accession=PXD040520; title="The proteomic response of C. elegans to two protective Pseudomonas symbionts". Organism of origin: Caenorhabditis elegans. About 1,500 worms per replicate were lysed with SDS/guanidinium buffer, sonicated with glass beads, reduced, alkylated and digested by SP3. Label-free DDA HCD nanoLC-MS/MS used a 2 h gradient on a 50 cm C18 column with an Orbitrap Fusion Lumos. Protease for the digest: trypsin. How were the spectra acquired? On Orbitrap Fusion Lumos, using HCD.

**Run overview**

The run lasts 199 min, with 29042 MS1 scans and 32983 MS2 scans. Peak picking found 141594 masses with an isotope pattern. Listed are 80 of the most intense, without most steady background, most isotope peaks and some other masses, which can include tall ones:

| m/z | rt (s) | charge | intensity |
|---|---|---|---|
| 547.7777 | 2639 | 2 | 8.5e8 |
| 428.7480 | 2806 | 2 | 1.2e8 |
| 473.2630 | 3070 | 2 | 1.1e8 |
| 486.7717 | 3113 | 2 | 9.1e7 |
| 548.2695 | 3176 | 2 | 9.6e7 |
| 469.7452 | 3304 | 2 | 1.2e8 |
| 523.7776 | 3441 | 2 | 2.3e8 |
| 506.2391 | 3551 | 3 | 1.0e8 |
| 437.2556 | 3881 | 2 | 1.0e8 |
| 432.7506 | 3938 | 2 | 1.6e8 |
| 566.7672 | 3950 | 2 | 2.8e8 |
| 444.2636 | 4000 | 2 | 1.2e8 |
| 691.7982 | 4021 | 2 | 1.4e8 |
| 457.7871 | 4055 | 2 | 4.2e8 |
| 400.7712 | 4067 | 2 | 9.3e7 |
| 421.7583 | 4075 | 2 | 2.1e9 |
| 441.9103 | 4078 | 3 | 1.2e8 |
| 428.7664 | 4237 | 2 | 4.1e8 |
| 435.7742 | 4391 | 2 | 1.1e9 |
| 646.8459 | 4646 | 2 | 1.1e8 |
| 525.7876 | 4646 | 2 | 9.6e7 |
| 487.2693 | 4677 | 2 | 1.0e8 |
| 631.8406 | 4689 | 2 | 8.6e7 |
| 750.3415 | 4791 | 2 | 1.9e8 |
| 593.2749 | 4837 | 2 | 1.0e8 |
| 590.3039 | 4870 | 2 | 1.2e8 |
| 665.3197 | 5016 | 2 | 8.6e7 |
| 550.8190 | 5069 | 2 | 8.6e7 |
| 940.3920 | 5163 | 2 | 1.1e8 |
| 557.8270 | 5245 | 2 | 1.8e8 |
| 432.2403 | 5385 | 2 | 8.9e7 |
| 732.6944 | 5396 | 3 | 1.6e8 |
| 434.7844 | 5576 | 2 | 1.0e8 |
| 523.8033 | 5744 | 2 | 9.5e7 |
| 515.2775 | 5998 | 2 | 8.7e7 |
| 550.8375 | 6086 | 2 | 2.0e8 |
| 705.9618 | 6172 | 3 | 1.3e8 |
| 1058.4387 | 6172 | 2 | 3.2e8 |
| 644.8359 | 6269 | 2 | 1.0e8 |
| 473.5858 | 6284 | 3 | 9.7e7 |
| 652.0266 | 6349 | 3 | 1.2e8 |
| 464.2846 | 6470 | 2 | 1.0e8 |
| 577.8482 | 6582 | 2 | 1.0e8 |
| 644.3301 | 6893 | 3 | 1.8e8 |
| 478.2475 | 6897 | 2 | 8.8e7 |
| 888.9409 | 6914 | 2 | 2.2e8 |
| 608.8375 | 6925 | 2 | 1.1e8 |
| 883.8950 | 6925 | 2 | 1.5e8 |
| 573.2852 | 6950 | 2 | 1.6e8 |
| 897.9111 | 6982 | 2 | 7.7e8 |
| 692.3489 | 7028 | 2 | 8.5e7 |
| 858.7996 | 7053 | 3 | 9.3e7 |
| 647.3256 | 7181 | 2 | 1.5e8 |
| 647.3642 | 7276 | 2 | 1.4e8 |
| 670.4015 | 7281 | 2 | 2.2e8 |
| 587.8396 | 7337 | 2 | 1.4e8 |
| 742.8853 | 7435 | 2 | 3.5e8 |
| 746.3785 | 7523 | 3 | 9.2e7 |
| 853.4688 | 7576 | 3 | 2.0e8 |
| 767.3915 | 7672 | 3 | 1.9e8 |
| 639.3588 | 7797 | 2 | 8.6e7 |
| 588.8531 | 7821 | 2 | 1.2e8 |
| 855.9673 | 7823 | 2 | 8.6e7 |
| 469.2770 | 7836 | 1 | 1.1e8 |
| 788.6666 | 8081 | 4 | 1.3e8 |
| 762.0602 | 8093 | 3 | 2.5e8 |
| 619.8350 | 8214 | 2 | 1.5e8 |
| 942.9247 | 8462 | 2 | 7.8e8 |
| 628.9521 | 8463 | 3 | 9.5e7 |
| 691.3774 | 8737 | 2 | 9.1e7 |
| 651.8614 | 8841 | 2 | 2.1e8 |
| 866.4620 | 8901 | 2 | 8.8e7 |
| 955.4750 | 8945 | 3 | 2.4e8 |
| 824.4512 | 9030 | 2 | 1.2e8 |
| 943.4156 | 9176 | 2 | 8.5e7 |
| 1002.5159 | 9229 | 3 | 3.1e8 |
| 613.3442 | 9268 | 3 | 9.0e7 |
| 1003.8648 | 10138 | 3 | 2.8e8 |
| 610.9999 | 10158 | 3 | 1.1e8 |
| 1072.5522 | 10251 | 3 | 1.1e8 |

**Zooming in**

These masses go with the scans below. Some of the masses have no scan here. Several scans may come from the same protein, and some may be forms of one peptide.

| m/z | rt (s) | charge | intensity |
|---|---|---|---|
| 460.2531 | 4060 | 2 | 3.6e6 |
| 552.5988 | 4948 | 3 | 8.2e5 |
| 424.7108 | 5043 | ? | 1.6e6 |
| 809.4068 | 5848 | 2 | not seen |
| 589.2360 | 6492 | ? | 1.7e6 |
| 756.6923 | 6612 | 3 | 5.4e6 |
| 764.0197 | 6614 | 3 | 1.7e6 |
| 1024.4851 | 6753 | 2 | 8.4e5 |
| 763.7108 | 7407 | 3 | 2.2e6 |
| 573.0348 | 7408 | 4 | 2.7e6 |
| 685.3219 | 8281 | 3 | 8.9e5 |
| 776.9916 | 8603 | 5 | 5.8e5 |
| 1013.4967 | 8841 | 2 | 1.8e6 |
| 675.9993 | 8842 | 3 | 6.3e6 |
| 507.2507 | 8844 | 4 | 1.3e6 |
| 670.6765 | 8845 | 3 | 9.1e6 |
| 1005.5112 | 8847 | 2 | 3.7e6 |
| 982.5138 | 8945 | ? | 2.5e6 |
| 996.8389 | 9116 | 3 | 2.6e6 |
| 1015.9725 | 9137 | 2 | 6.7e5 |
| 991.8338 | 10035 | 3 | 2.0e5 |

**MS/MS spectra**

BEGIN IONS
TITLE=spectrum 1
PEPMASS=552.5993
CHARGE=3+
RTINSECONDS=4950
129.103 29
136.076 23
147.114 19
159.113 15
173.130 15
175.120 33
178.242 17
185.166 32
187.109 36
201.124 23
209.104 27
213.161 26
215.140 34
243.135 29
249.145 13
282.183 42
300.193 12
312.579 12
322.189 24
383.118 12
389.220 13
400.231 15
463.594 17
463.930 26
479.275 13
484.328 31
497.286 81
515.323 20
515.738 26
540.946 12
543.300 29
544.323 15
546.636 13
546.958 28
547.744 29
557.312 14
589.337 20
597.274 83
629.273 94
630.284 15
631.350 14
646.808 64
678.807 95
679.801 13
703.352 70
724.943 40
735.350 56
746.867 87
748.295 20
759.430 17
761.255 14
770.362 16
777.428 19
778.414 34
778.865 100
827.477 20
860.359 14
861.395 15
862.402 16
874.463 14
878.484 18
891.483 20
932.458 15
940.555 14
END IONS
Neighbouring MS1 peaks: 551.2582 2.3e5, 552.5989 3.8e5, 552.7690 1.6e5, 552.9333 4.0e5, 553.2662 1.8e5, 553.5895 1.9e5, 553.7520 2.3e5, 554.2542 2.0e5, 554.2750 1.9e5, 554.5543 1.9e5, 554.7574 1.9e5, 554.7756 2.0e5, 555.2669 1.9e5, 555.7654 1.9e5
Fragment ions: 175.120 (y1 +R) | 400.231 (y4 +PGA) | 497.286 (y5 +P) | 249.145 (y5(2+)) | 547.744 (y10(2+)) | 629.273 (y11(2+) +Y) | 678.807 (y12(2+) +V) | 735.350 (y13(2+) +L) | 778.865 (y14(2+) +S) | 187.109 (b2 +VS) | 300.193 (b3 +L) | 515.738 (y10-CH4SO(2+)) | 597.274 (y11-CH4SO(2+)) | 646.808 (y12-CH4SO(2+)) | 703.352 (y13-CH4SO(2+)) | 746.867 (y14-CH4SO(2+)) | 282.183 (b3-H2O) | 544.323 (b5-H2O) | 159.113 (a2) | 136.076 (Imm-Y)
Ranking: {"VSLVYGQM(+15.99)NEPPGAR + a sodium ion in place of a proton (+21.982 Da) (site open)": "90%"}
Source protein: ATP synthase subunit beta, mitochondrial (atp-2, P46561)

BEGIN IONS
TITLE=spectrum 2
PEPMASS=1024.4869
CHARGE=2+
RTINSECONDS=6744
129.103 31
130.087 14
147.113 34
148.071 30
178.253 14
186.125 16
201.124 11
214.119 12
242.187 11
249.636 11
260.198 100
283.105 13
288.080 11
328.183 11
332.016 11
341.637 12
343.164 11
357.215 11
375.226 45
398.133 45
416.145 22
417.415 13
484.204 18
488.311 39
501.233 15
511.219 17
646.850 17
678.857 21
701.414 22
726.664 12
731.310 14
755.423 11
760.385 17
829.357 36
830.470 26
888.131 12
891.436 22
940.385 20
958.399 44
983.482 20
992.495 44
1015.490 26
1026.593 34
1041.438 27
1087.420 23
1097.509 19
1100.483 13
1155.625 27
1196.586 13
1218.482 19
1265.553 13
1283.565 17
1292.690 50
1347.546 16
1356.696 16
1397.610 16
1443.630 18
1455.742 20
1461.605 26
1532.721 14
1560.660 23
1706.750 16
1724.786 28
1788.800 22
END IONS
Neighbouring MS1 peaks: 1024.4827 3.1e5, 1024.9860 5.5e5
Fragment ions: 147.113 (y1 +K) | 260.198 (y2 +L) | 375.226 (y3 +D) | 488.311 (y4 +I) | 701.414 (y7 +GGV) | 830.470 (y8 +E) | 1356.696 (y12) | 678.857 (y12(2+)) | 760.385 (y13(2+) +Y) | 416.145 (b4) | 829.357 (b7 +LYH) | 958.399 (b8 +E) | 1347.546 (b11 +M(+15.99)IE) | 1461.605 (b13 +GG) | 731.310 (b13(2+)) | 1560.660 (b14 +V) | 1788.800 (b16 +ID) | 129.103 (y1-H2O) | 130.087 (y1-NH3) | 242.187 (y2-H2O) | 357.215 (y3-H2O) | 1026.593 (y10-CH4SO) | 1292.690 (y12-CH4SO) | 646.850 (y12-CH4SO(2+)) | 283.105 (b3-H2O) | 398.133 (b4-H2O) | 511.219 (b5-H2O) | 940.385 (b8-H2O) | 1041.438 (b9-CH4SO) | 1087.420 (b9-H2O) | 1283.565 (b11-CH4SO) | 1397.610 (b13-CH4SO) | 1724.786 (b16-CH4SO) | 992.495 (precursor-CH4SO(2+)) | 1015.490 (precursor-H2O(2+)) | 214.119 (GGV internal) | 343.164 (NDL internal)
Ranking: {"EGNDLYHEM(+15.99)IEGGVIDLK": "99%"}
Source protein: ATP synthase subunit beta, mitochondrial (atp-2, P46561)

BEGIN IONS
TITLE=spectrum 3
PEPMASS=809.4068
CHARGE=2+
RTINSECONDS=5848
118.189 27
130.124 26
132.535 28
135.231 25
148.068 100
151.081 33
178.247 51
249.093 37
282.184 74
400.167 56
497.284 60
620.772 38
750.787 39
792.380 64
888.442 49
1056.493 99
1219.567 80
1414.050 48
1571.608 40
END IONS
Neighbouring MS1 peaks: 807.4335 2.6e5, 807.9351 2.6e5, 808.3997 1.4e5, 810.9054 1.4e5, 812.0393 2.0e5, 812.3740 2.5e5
Fragment ions: 497.284 (y5) | 1056.493 (y10) | 1219.567 (y11 +Y) | 282.184 (b3-H2O)
Ranking: {"VSLVYGQMNEPPGAR": "60%", "none of these": "40%"}
Source protein: ATP synthase subunit beta, mitochondrial (atp-2, P46561), if the peptide is right

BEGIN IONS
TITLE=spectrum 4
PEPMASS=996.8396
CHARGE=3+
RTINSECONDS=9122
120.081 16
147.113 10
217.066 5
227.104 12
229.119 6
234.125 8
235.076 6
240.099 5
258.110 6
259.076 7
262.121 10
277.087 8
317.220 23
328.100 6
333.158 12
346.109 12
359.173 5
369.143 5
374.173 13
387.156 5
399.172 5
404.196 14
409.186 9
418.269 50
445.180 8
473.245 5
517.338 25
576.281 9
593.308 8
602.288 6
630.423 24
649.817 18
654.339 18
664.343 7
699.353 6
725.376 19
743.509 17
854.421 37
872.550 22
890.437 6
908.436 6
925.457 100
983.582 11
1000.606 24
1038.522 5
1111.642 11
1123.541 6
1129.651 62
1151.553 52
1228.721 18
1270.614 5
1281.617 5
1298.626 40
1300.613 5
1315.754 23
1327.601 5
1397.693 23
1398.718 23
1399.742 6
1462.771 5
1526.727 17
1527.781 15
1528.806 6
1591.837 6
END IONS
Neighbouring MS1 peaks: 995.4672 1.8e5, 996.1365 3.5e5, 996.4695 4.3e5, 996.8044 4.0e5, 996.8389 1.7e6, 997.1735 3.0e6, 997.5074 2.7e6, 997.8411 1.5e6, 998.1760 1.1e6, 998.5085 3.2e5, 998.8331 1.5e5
Fragment ions: 147.113 (y1 +K) | 317.220 (y3 +GI) | 418.269 (y4 +T) | 517.338 (y5 +V) | 630.423 (y6 +L) | 743.509 (y7 +I) | 872.550 (y8 +E) | 1000.606 (y9 +Q) | 1129.651 (y10 +E) | 1228.721 (y11 +V) | 1315.754 (y12 +S) | 1591.837 (y14 +EM(+15.99)) | 262.121 (b2 +NF) | 333.158 (b3 +A) | 404.196 (b4 +A) | 654.339 (b6 +IH) | 725.376 (b7 +A) | 854.421 (b8 +E) | 925.457 (b9 +A) | 1151.553 (b11 +PE) | 576.281 (b11(2+)) | 1298.626 (b12 +F) | 649.817 (b12(2+)) | 1397.693 (b13 +V) | 699.353 (b13(2+)) | 1526.727 (b14 +E) | 983.582 (y9-NH3) | 1111.642 (y10-H2O) | 908.436 (b9-NH3) | 234.125 (a2) | 217.066 (M(+15.99)S-H2O internal) | 227.104 (PE internal) | 229.119 (VE internal) | 235.076 (M(+15.99)S internal) | 240.099 (EQ-H2O internal) | 258.110 (EQ internal) | 259.076 (EM(+15.99)-H2O internal) | 277.087 (EM(+15.99) internal) | 369.143 (EQE-H2O internal) | 374.173 (PEF internal) | 387.156 (EQE internal) | 409.186 (HAEA internal) | 473.245 (PEFV internal) | 602.288 (PEFVE internal) | 120.081 (Imm-F)
Ranking: {"NFAAIHAEAPEFVEM(+15.99)SVEQEILVTGIK": "99%"}
Source protein: ATP synthase subunit beta, mitochondrial (atp-2, P46561)

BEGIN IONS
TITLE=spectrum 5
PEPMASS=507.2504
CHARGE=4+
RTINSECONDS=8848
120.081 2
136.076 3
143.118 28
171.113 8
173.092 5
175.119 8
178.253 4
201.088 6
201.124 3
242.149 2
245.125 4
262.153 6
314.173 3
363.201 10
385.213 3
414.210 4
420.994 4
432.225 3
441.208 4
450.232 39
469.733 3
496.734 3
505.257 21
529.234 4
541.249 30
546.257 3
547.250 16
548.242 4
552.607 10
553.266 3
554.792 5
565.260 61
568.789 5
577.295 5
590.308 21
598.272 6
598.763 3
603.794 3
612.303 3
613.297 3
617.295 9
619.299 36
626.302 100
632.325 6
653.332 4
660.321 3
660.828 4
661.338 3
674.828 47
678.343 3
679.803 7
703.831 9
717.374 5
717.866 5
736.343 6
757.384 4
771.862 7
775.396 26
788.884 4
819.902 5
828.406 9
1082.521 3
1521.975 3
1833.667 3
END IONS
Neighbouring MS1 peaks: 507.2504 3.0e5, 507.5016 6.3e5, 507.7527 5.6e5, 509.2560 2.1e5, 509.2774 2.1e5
Fragment ions: 175.119 (y1 +R) | 262.153 (y2 +S) | 363.201 (y3 +T) | 450.232 (y4 +S) | 565.260 (y5 +D) | 678.343 (y6 +L) | 775.396 (y7 +P) | 598.272 (y11(2+)) | 679.803 (y12(2+) +Y) | 736.343 (y13(2+) +I) | 771.862 (y14(2+) +A) | 828.406 (y15(2+) +L) | 171.113 (b2 +GI) | 242.149 (b3 +A) | 245.125 (y2-NH3) | 432.225 (y4-H2O) | 547.250 (y5-H2O) | 757.384 (y7-H2O) | 819.902 (y15-NH3(2+)) | 143.118 (a2) | 314.173 (IAE internal) | 136.076 (Imm-Y)
Ranking: {"GIAELAIYPAVDPLDSTSR, carrying a calcium ion in place of two protons (+37.947 Da) at an undetermined site": "90%"}
Source protein: ATP synthase subunit beta, mitochondrial (atp-2, P46561)

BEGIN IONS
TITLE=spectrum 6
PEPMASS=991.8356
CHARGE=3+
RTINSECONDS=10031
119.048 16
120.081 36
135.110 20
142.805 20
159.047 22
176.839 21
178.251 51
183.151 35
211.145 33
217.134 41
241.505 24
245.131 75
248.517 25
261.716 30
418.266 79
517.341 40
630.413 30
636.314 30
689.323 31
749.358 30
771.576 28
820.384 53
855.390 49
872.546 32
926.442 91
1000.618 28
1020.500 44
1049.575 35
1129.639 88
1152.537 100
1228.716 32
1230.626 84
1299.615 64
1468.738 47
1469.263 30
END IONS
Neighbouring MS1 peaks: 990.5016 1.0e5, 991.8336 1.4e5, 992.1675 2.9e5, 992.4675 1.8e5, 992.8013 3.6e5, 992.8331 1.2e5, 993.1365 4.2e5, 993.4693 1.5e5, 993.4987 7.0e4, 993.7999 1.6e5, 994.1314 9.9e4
Against scan 4, the neutral mass is about 15.01 Da lighter. The peaks in common include scan 4's y4, y5, y6, y8, y9, y10 and y11.
Fragment ions: 418.266 (y4) | 517.341 (y5 +V) | 630.413 (y6 +L) | 872.546 (y8 +EI) | 1000.618 (y9 +Q) | 1129.639 (y10 +E) | 1228.716 (y11 +V) | 855.390 (b8) | 926.442 (b9 +A) | 1152.537 (b11 +PE) | 1299.615 (b12 +F) | 120.081 (Imm-F)
Ranking: {"N(+0.98)FAAIHAEAPEFVEMSVEQEILVTGIK": "80%", "none of these": "20%"}
Source protein: ATP synthase subunit beta, mitochondrial (atp-2, P46561), if the peptide is right

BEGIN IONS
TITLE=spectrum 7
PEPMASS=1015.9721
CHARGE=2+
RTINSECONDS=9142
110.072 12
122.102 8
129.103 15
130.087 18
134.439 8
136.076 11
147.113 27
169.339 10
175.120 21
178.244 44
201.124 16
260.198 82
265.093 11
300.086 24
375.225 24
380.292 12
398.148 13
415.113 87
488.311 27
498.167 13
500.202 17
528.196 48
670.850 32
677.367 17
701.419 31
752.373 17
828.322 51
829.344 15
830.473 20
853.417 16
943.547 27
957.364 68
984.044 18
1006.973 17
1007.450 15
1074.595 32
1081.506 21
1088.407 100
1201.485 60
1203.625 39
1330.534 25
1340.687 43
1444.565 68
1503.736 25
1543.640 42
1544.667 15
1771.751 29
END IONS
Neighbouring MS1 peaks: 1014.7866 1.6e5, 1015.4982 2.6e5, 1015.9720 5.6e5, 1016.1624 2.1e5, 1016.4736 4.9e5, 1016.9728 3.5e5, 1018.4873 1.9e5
Fragment ions: 147.113 (y1 +K) | 260.198 (y2 +L) | 375.225 (y3 +D) | 488.311 (y4 +I) | 701.419 (y7 +GGV) | 830.473 (y8 +E) | 943.547 (y9 +I) | 1074.595 (y10 +M) | 1203.625 (y11 +E) | 828.322 (b7) | 957.364 (b8 +E) | 1088.407 (b9 +M) | 1201.485 (b10 +I) | 1330.534 (b11 +E) | 1444.565 (b13 +GG) | 1543.640 (b14 +V) | 1771.751 (b16 +ID) | 129.103 (y1-H2O) | 130.087 (y1-NH3) | 1006.973 (precursor-H2O(2+)) | 1007.450 (precursor-NH3(2+)) | 110.072 (Imm-H) | 136.076 (Imm-Y)
Ranking: {"EGN(-17.03)DLYH(+15.99)EMIEGGVIDLK": "40%", "none of these": "60%"}
Source protein: ATP synthase subunit beta, mitochondrial (atp-2, P46561), if the peptide is right

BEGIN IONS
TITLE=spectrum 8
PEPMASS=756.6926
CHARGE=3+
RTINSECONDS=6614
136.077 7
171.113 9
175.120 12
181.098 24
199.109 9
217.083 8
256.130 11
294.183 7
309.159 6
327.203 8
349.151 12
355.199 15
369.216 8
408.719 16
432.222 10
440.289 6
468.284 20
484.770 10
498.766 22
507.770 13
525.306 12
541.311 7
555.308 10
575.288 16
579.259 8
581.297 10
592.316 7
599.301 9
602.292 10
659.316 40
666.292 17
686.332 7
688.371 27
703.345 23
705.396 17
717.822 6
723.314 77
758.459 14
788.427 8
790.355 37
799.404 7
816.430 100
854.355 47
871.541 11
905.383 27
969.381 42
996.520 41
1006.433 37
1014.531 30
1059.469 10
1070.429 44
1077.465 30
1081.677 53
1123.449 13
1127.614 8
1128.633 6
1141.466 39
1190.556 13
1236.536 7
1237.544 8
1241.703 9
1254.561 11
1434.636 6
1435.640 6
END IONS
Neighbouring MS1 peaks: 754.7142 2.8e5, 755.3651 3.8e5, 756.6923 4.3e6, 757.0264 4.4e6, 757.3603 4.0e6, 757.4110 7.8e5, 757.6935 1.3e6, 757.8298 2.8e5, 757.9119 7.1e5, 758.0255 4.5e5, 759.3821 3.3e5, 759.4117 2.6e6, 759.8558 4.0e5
Fragment ions: 175.120 (y1 +R) | 432.222 (y3 +QE) | 579.259 (y4 +M(+15.99)) | 666.292 (y5 +S) | 723.314 (y6 +G) | 854.355 (y7 +M) | 969.381 (y8 +D) | 1070.429 (y9 +T) | 1141.466 (y10 +A) | 1254.561 (y11 +L) | 369.216 (b4) | 468.284 (b5 +V) | 525.306 (b6 +G) | 688.371 (b7 +Y) | 816.430 (b8 +Q) | 1014.531 (b10 +PT) | 1127.614 (b11 +L) | 602.292 (y5-CH4SO) | 659.316 (y6-CH4SO) | 790.355 (y7-CH4SO) | 905.383 (y8-CH4SO) | 1006.433 (y9-CH4SO) | 1077.465 (y10-CH4SO) | 1123.449 (y10-H2O) | 1190.556 (y11-CH4SO) | 1236.536 (y11-H2O) | 1434.636 (y13-H2O) | 1435.640 (y13-NH3) | 717.822 (y13-H2O(2+)) | 799.404 (b8-NH3) | 996.520 (b10-H2O) | 440.289 (a5) | 171.113 (AV internal) | 181.098 (PT-H2O internal) | 199.109 (PT internal) | 217.083 (TD internal) | 256.130 (PSA internal) | 349.151 (GYQ internal) | 355.199 (PSAV internal) | 575.288 (PSAVGY internal) | 136.077 (Imm-Y) | 1237.544 (y11-H2O isotope)
Ranking: {"IPSAVGYQPTLATDMGSM(+15.99)QER": "99%"}
Source protein: ATP synthase subunit beta, mitochondrial (atp-2, P46561)

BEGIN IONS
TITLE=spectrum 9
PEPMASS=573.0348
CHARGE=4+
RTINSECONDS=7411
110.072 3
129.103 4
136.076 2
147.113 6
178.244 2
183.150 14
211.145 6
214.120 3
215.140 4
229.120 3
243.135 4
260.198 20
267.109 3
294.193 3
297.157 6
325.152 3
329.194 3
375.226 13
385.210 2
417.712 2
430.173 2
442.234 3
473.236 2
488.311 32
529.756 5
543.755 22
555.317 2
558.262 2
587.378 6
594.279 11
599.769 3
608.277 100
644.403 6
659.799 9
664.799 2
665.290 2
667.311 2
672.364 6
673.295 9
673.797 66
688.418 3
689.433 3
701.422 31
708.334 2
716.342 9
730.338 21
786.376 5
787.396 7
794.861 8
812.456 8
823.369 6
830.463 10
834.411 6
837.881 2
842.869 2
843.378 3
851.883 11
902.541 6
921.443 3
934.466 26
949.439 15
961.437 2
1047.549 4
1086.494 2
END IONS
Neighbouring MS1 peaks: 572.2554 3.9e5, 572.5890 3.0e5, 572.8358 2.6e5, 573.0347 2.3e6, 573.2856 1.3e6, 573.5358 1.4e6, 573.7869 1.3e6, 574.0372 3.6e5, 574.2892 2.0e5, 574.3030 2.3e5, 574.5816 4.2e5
Compared with scan 2, the neutral mass is about 241.15 Da heavier. The peaks in common include scan 2's y1, y2, y3, y4, y7 and y8. Moved by the same mass, divided by the ion's charge: scan 2's b13(2+) to 851.883 (b15(2+) here).
Fragment ions: 147.113 (y1 +K) | 260.198 (y2 +L) | 375.226 (y3 +D) | 488.311 (y4 +I) | 587.378 (y5 +V) | 294.193 (y5(2+)) | 644.403 (y6 +G) | 701.422 (y7 +G) | 830.463 (y8 +E) | 558.262 (b5) | 673.295 (b6 +D) | 786.376 (b7 +L) | 949.439 (b8 +Y) | 1086.494 (b9 +H) | 543.755 (b9(2+)) | 608.277 (b10(2+) +E) | 673.797 (b11(2+) +M) | 730.338 (b12(2+) +I) | 794.861 (b13(2+) +E) | 823.369 (b14(2+) +G) | 851.883 (b15(2+) +G) | 129.103 (y1-H2O) | 812.456 (y8-H2O) | 599.769 (b10-NH3(2+)) | 664.799 (b11-H2O(2+)) | 665.290 (b11-NH3(2+)) | 842.869 (b15-H2O(2+)) | 843.378 (b15-NH3(2+)) | 921.443 (a8) | 214.120 (GGV internal) | 215.140 (IE-CO internal) | 229.120 (DL internal) | 243.135 (IE internal) | 267.109 (HE internal) | 385.210 (GVID internal) | 430.173 (YHE internal) | 110.072 (Imm-H) | 136.076 (Imm-Y)
Ranking: {"TREGNDLYHEMIEGGVIDLK": "99%"}
Source protein: ATP synthase subunit beta, mitochondrial (atp-2, P46561)

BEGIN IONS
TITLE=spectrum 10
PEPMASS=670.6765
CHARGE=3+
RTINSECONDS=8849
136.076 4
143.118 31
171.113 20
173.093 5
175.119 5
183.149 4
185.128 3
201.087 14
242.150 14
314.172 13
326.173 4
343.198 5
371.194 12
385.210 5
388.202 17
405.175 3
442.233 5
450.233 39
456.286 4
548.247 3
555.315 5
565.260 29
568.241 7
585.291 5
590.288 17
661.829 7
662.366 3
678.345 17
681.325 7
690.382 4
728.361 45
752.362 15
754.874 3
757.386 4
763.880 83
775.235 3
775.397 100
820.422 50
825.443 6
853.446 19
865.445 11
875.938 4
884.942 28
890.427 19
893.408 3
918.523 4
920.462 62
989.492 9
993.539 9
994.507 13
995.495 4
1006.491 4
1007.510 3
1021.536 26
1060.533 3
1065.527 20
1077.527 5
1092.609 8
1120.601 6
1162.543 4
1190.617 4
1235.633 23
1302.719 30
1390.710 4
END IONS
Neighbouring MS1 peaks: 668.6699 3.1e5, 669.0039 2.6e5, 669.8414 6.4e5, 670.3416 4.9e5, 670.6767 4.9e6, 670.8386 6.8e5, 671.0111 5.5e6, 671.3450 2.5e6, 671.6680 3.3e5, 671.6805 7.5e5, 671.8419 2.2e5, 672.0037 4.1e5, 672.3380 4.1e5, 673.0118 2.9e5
Fragment ions: -
Ranking: unknown

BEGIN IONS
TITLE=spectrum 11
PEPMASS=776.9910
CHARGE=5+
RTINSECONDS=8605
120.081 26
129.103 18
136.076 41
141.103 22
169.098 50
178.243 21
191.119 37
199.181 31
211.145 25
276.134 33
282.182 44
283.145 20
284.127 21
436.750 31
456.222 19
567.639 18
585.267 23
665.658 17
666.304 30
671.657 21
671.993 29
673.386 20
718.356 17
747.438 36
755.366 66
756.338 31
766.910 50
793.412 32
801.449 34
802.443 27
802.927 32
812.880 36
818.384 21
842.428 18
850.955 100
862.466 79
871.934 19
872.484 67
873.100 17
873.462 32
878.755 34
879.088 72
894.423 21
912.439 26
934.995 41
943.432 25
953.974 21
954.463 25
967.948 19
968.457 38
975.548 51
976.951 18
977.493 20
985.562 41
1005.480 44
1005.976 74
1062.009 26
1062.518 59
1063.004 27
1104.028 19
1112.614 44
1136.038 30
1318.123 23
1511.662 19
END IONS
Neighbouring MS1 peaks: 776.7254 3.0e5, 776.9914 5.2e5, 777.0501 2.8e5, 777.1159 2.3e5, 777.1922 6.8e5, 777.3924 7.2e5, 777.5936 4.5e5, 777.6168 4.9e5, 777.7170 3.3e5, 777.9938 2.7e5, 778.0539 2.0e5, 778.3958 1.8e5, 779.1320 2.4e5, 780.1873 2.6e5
Fragment ions: 747.438 (y7) | 862.466 (y8 +D) | 975.548 (y9 +L) | 1112.614 (y10 +H) | 766.910 (y14(2+)) | 850.955 (y16(2+) +PA) | 567.639 (y16(3+)) | 934.995 (y18(2+) +PA) | 1062.009 (y20(2+) +TD(+37.95)) | 878.755 (y25(3+)) | 673.386 (b7) | 801.449 (b8 +Q) | 872.484 (b9 +A) | 436.750 (b9(2+)) | 985.562 (b10 +I) | 169.098 (b2-NH3) | 284.127 (PAD internal) | 120.081 (Imm-F) | 136.076 (Imm-Y) | 879.088 (y25(3+) isotope) | 1062.518 (y20(2+) isotope)
Ranking: {"KGSITSVQAIYVPADDLTDPAPATTFAHLDATTVLSR, carrying a calcium ion in place of two protons (+37.947 Da) at an undetermined site": "40%", "none of these": "60%"}
Source protein: ATP synthase subunit beta, mitochondrial (atp-2, P46561), if the peptide is right

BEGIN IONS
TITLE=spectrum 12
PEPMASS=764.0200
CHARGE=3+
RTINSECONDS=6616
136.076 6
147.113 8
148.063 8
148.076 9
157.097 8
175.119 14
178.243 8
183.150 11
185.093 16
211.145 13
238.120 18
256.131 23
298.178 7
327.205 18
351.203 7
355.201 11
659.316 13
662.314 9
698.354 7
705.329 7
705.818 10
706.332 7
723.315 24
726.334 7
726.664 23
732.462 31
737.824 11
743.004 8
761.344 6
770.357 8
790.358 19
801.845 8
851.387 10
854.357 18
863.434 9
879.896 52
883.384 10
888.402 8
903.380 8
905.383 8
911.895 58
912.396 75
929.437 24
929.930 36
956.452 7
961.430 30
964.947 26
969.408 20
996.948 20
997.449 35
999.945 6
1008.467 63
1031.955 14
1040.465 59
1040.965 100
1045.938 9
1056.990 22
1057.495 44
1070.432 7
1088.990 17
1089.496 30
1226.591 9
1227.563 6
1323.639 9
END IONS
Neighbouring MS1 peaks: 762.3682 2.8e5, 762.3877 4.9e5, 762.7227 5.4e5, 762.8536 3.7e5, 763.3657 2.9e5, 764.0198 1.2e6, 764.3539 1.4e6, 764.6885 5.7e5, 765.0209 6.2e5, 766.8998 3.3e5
Against scan 8, this peptide measures about 21.98 Da heavier. Shared peaks include that scan's y1, y6 and y7.
Fragment ions: 175.119 (y1 +R) | 723.315 (y6) | 854.357 (y7 +M) | 737.824 (y13(2+)) | 801.845 (y14(2+) +Q) | 883.384 (y15(2+) +Y) | 911.895 (y16(2+) +G) | 961.430 (y17(2+) +V) | 996.948 (y18(2+) +A) | 1040.465 (y19(2+) +S) | 1088.990 (y20(2+) +P) | 726.334 (y20(3+)) | 211.145 (b2 +IP) | 298.178 (b3 +S) | 659.316 (y6-CH4SO) | 790.358 (y7-CH4SO) | 705.818 (y13-CH4SO(2+)) | 851.387 (y15-CH4SO(2+)) | 879.896 (y16-CH4SO(2+)) | 903.380 (y16-NH3(2+)) | 929.437 (y17-CH4SO(2+)) | 964.947 (y18-CH4SO(2+)) | 1008.467 (y19-CH4SO(2+)) | 1031.955 (y19-NH3(2+)) | 1056.990 (y20-CH4SO(2+)) | 351.203 (b4-H2O) | 183.150 (a2) | 238.120 (PSA-H2O internal) | 256.131 (PSA internal) | 355.201 (PSAV internal) | 136.076 (Imm-Y) | 912.396 (y16(2+) isotope) | 929.930 (y17-CH4SO(2+) isotope) | 997.449 (y18(2+) isotope) | 1040.965 (y19(2+) isotope) | 1057.495 (y20-CH4SO(2+) isotope) | 1089.496 (y20(2+) isotope)
Ranking: {"IPSAVGYQPTLATDMGSM(+15.99)QER and a sodium ion in place of a proton (+21.982 Da), position not fixed by the fragments": "90%"}
Source protein: ATP synthase subunit beta, mitochondrial (atp-2, P46561)

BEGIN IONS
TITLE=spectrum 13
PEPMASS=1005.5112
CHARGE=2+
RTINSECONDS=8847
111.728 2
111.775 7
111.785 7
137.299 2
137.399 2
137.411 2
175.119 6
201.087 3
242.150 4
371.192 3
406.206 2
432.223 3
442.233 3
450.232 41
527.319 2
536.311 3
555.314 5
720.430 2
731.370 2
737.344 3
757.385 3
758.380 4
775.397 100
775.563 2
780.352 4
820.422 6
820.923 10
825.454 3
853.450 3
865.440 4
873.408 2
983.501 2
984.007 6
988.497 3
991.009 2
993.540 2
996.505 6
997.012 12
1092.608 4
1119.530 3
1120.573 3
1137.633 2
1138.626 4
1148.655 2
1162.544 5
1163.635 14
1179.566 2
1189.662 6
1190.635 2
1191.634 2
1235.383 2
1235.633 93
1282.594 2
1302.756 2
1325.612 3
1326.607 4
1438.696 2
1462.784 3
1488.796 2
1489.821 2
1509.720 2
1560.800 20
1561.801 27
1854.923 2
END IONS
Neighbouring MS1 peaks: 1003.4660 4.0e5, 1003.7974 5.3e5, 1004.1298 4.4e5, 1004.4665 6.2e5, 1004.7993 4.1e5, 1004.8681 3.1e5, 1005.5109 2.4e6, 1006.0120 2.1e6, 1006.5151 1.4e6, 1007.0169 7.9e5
Fragment ions: 175.119 (y1 +R) | 450.232 (y4 +STS) | 775.397 (y7 +PLD) | 1179.566 (y11) | 820.422 (y15(2+)) | 242.150 (b3 +GIA) | 371.192 (b4 +E) | 555.314 (b6 +LA) | 1235.633 (b12) | 1560.800 (b15 +PLD) | 432.223 (y4-H2O) | 757.385 (y7-H2O) | 1162.544 (y11-NH3) | 1325.612 (y12-NH3) | 1438.696 (y13-NH3) | 1509.720 (y14-NH3) | 527.319 (a6) | 996.505 (precursor-H2O(2+)) | 201.087 (AE internal) | 820.923 (y15(2+) isotope) | 997.012 (precursor-H2O(2+) isotope) | 1326.607 (y12-NH3 isotope) | 1561.801 (b15 isotope)
Ranking: {"GIAELAIYPAVDPLDSTSR with a sodium ion in place of a proton (+21.982 Da) (unlocalised)": "40%", "none of these": "60%"}
Source protein: ATP synthase subunit beta, mitochondrial (atp-2, P46561), if the peptide is right

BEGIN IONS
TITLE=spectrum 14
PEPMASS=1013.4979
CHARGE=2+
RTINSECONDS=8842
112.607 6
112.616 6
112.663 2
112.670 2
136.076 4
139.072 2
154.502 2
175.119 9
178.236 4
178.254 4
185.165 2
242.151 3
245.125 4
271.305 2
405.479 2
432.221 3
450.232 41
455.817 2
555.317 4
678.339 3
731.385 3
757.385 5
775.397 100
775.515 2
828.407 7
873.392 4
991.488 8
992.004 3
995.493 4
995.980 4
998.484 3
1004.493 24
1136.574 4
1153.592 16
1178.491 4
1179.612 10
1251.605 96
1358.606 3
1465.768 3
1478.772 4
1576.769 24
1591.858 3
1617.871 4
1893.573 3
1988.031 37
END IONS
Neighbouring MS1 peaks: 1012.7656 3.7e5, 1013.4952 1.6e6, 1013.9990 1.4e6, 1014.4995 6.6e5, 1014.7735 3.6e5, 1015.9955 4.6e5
Fragment ions: -
Ranking: not identified

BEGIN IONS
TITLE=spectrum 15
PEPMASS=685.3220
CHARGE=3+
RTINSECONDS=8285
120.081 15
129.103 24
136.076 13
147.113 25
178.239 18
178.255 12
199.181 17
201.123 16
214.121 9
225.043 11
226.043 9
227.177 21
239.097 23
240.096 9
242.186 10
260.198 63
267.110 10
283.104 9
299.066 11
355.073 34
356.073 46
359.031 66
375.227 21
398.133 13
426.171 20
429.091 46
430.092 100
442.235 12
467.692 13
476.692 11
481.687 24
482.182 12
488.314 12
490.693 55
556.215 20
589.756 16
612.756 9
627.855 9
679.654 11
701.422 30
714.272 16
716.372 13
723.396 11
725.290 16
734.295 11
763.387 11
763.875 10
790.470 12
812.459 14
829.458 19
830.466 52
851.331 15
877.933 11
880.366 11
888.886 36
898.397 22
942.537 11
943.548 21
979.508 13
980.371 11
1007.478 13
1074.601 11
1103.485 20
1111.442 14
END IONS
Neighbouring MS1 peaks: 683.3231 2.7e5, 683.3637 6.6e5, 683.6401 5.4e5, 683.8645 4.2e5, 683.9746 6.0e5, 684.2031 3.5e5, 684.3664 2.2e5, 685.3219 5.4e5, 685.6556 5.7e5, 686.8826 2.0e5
Against scan 2, the neutral mass is about 5.98 Da heavier. Shared peaks include that scan's y1, y2, y3, y4, y7 and y8. Moved by the same mass, divided by the ion's charge: that scan's b13(2+) to 734.295.
Fragment ions: 147.113 (y1 +K) | 260.198 (y2 +L) | 375.227 (y3 +D) | 488.314 (y4 +I) | 701.422 (y7 +GGV) | 830.466 (y8 +E) | 943.548 (y9 +I) | 1074.601 (y10 +M) | 714.272 (b6) | 851.331 (b7 +H) | 426.171 (b7(2+)) | 980.371 (b8 +E) | 490.693 (b8(2+)) | 556.215 (b9(2+) +M) | 612.756 (b10(2+) +I) | 734.295 (b13(2+) +EGG) | 129.103 (y1-H2O) | 242.186 (y2-H2O) | 812.459 (y8-H2O) | 481.687 (b8-H2O(2+)) | 482.182 (b8-NH3(2+)) | 725.290 (b13-H2O(2+)) | 888.886 (b16-H2O(2+)) | 679.654 (precursor-NH3(3+)) | 214.121 (GGV internal) | 267.110 (HE internal) | 136.076 (Imm-Y)
Ranking: {"EGNDLYHEMIEGGVIDLK and a sodium ion in place of a proton (+21.982 Da), position not fixed by the fragments": "90%"}
Source protein: ATP synthase subunit beta, mitochondrial (atp-2, P46561)

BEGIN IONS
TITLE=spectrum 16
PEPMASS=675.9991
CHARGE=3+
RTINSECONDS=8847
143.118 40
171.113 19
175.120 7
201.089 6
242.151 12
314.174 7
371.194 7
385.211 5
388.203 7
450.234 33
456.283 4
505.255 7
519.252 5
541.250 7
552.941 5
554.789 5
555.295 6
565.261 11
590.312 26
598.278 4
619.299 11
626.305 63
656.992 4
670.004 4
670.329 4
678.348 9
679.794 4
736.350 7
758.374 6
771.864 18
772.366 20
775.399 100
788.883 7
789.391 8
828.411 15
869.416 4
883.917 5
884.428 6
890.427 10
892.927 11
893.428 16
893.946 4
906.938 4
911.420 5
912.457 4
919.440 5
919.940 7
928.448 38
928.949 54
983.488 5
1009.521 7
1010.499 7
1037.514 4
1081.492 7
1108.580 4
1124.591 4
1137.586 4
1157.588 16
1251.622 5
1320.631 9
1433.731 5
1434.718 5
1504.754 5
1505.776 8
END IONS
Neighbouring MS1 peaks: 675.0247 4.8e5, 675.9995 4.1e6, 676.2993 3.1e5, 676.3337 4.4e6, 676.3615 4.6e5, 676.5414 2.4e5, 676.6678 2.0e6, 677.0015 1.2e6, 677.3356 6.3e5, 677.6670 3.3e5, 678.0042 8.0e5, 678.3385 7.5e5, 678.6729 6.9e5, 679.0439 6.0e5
Fragment ions: -
Ranking: none found

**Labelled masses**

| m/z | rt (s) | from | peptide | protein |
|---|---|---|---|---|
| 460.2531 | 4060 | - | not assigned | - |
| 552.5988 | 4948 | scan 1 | VSLVYGQM(+15.99)NEPPGAR with a sodium ion in place of a proton (+21.982 Da) (unlocalised) | atp-2 |
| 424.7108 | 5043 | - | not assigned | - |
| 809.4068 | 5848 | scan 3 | VSLVYGQMNEPPGAR (uncertain) | atp-2, if the peptide is right |
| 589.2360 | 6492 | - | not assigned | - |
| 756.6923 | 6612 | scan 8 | IPSAVGYQPTLATDMGSM(+15.99)QER | atp-2 |
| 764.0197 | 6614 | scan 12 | IPSAVGYQPTLATDMGSM(+15.99)QER + a sodium ion in place of a proton (+21.982 Da) (site open) | atp-2 |
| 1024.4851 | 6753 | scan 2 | EGNDLYHEM(+15.99)IEGGVIDLK | atp-2 |
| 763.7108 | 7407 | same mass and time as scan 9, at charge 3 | TREGNDLYHEMIEGGVIDLK | atp-2 |
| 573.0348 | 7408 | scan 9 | TREGNDLYHEMIEGGVIDLK | atp-2 |
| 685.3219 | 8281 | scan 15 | EGNDLYHEMIEGGVIDLK plus a sodium ion in place of a proton (+21.982 Da), site not determined | atp-2 |
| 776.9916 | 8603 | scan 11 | KGSITSVQAIYVPADDLTDPAPATTFAHLDATTVLSR plus a calcium ion in place of two protons (+37.947 Da), site not determined (only a guess) | atp-2, if the peptide is right |
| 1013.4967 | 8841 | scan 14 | not assigned | - |
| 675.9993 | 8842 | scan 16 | not assigned | - |
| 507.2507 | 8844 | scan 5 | GIAELAIYPAVDPLDSTSR with a calcium ion in place of two protons (+37.947 Da); the site is not settled | atp-2 |
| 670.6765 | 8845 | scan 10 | not assigned | - |
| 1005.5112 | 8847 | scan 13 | GIAELAIYPAVDPLDSTSR and a sodium ion in place of a proton (+21.982 Da), position not fixed by the fragments (only a guess) | atp-2, if the peptide is right |
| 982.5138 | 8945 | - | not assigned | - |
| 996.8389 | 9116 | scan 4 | NFAAIHAEAPEFVEM(+15.99)SVEQEILVTGIK | atp-2 |
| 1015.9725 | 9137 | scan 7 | EGN(-17.03)DLYH(+15.99)EMIEGGVIDLK (only a guess) | atp-2, if the peptide is right |
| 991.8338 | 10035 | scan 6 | N(+0.98)FAAIHAEAPEFVEMSVEQEILVTGIK (uncertain) | atp-2, if the peptide is right |

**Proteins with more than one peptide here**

- Scans 1, 2, 4, 5, 8, 9, 12 and 15: 6 peptides of ATP synthase subunit beta, mitochondrial (atp-2, P46561). These scans cover residues 171-197, 249-268, 274-288, 334-354 and 397-415 of its 538 residues. Scans 3, 6, 7, 11 and 13 may belong here too.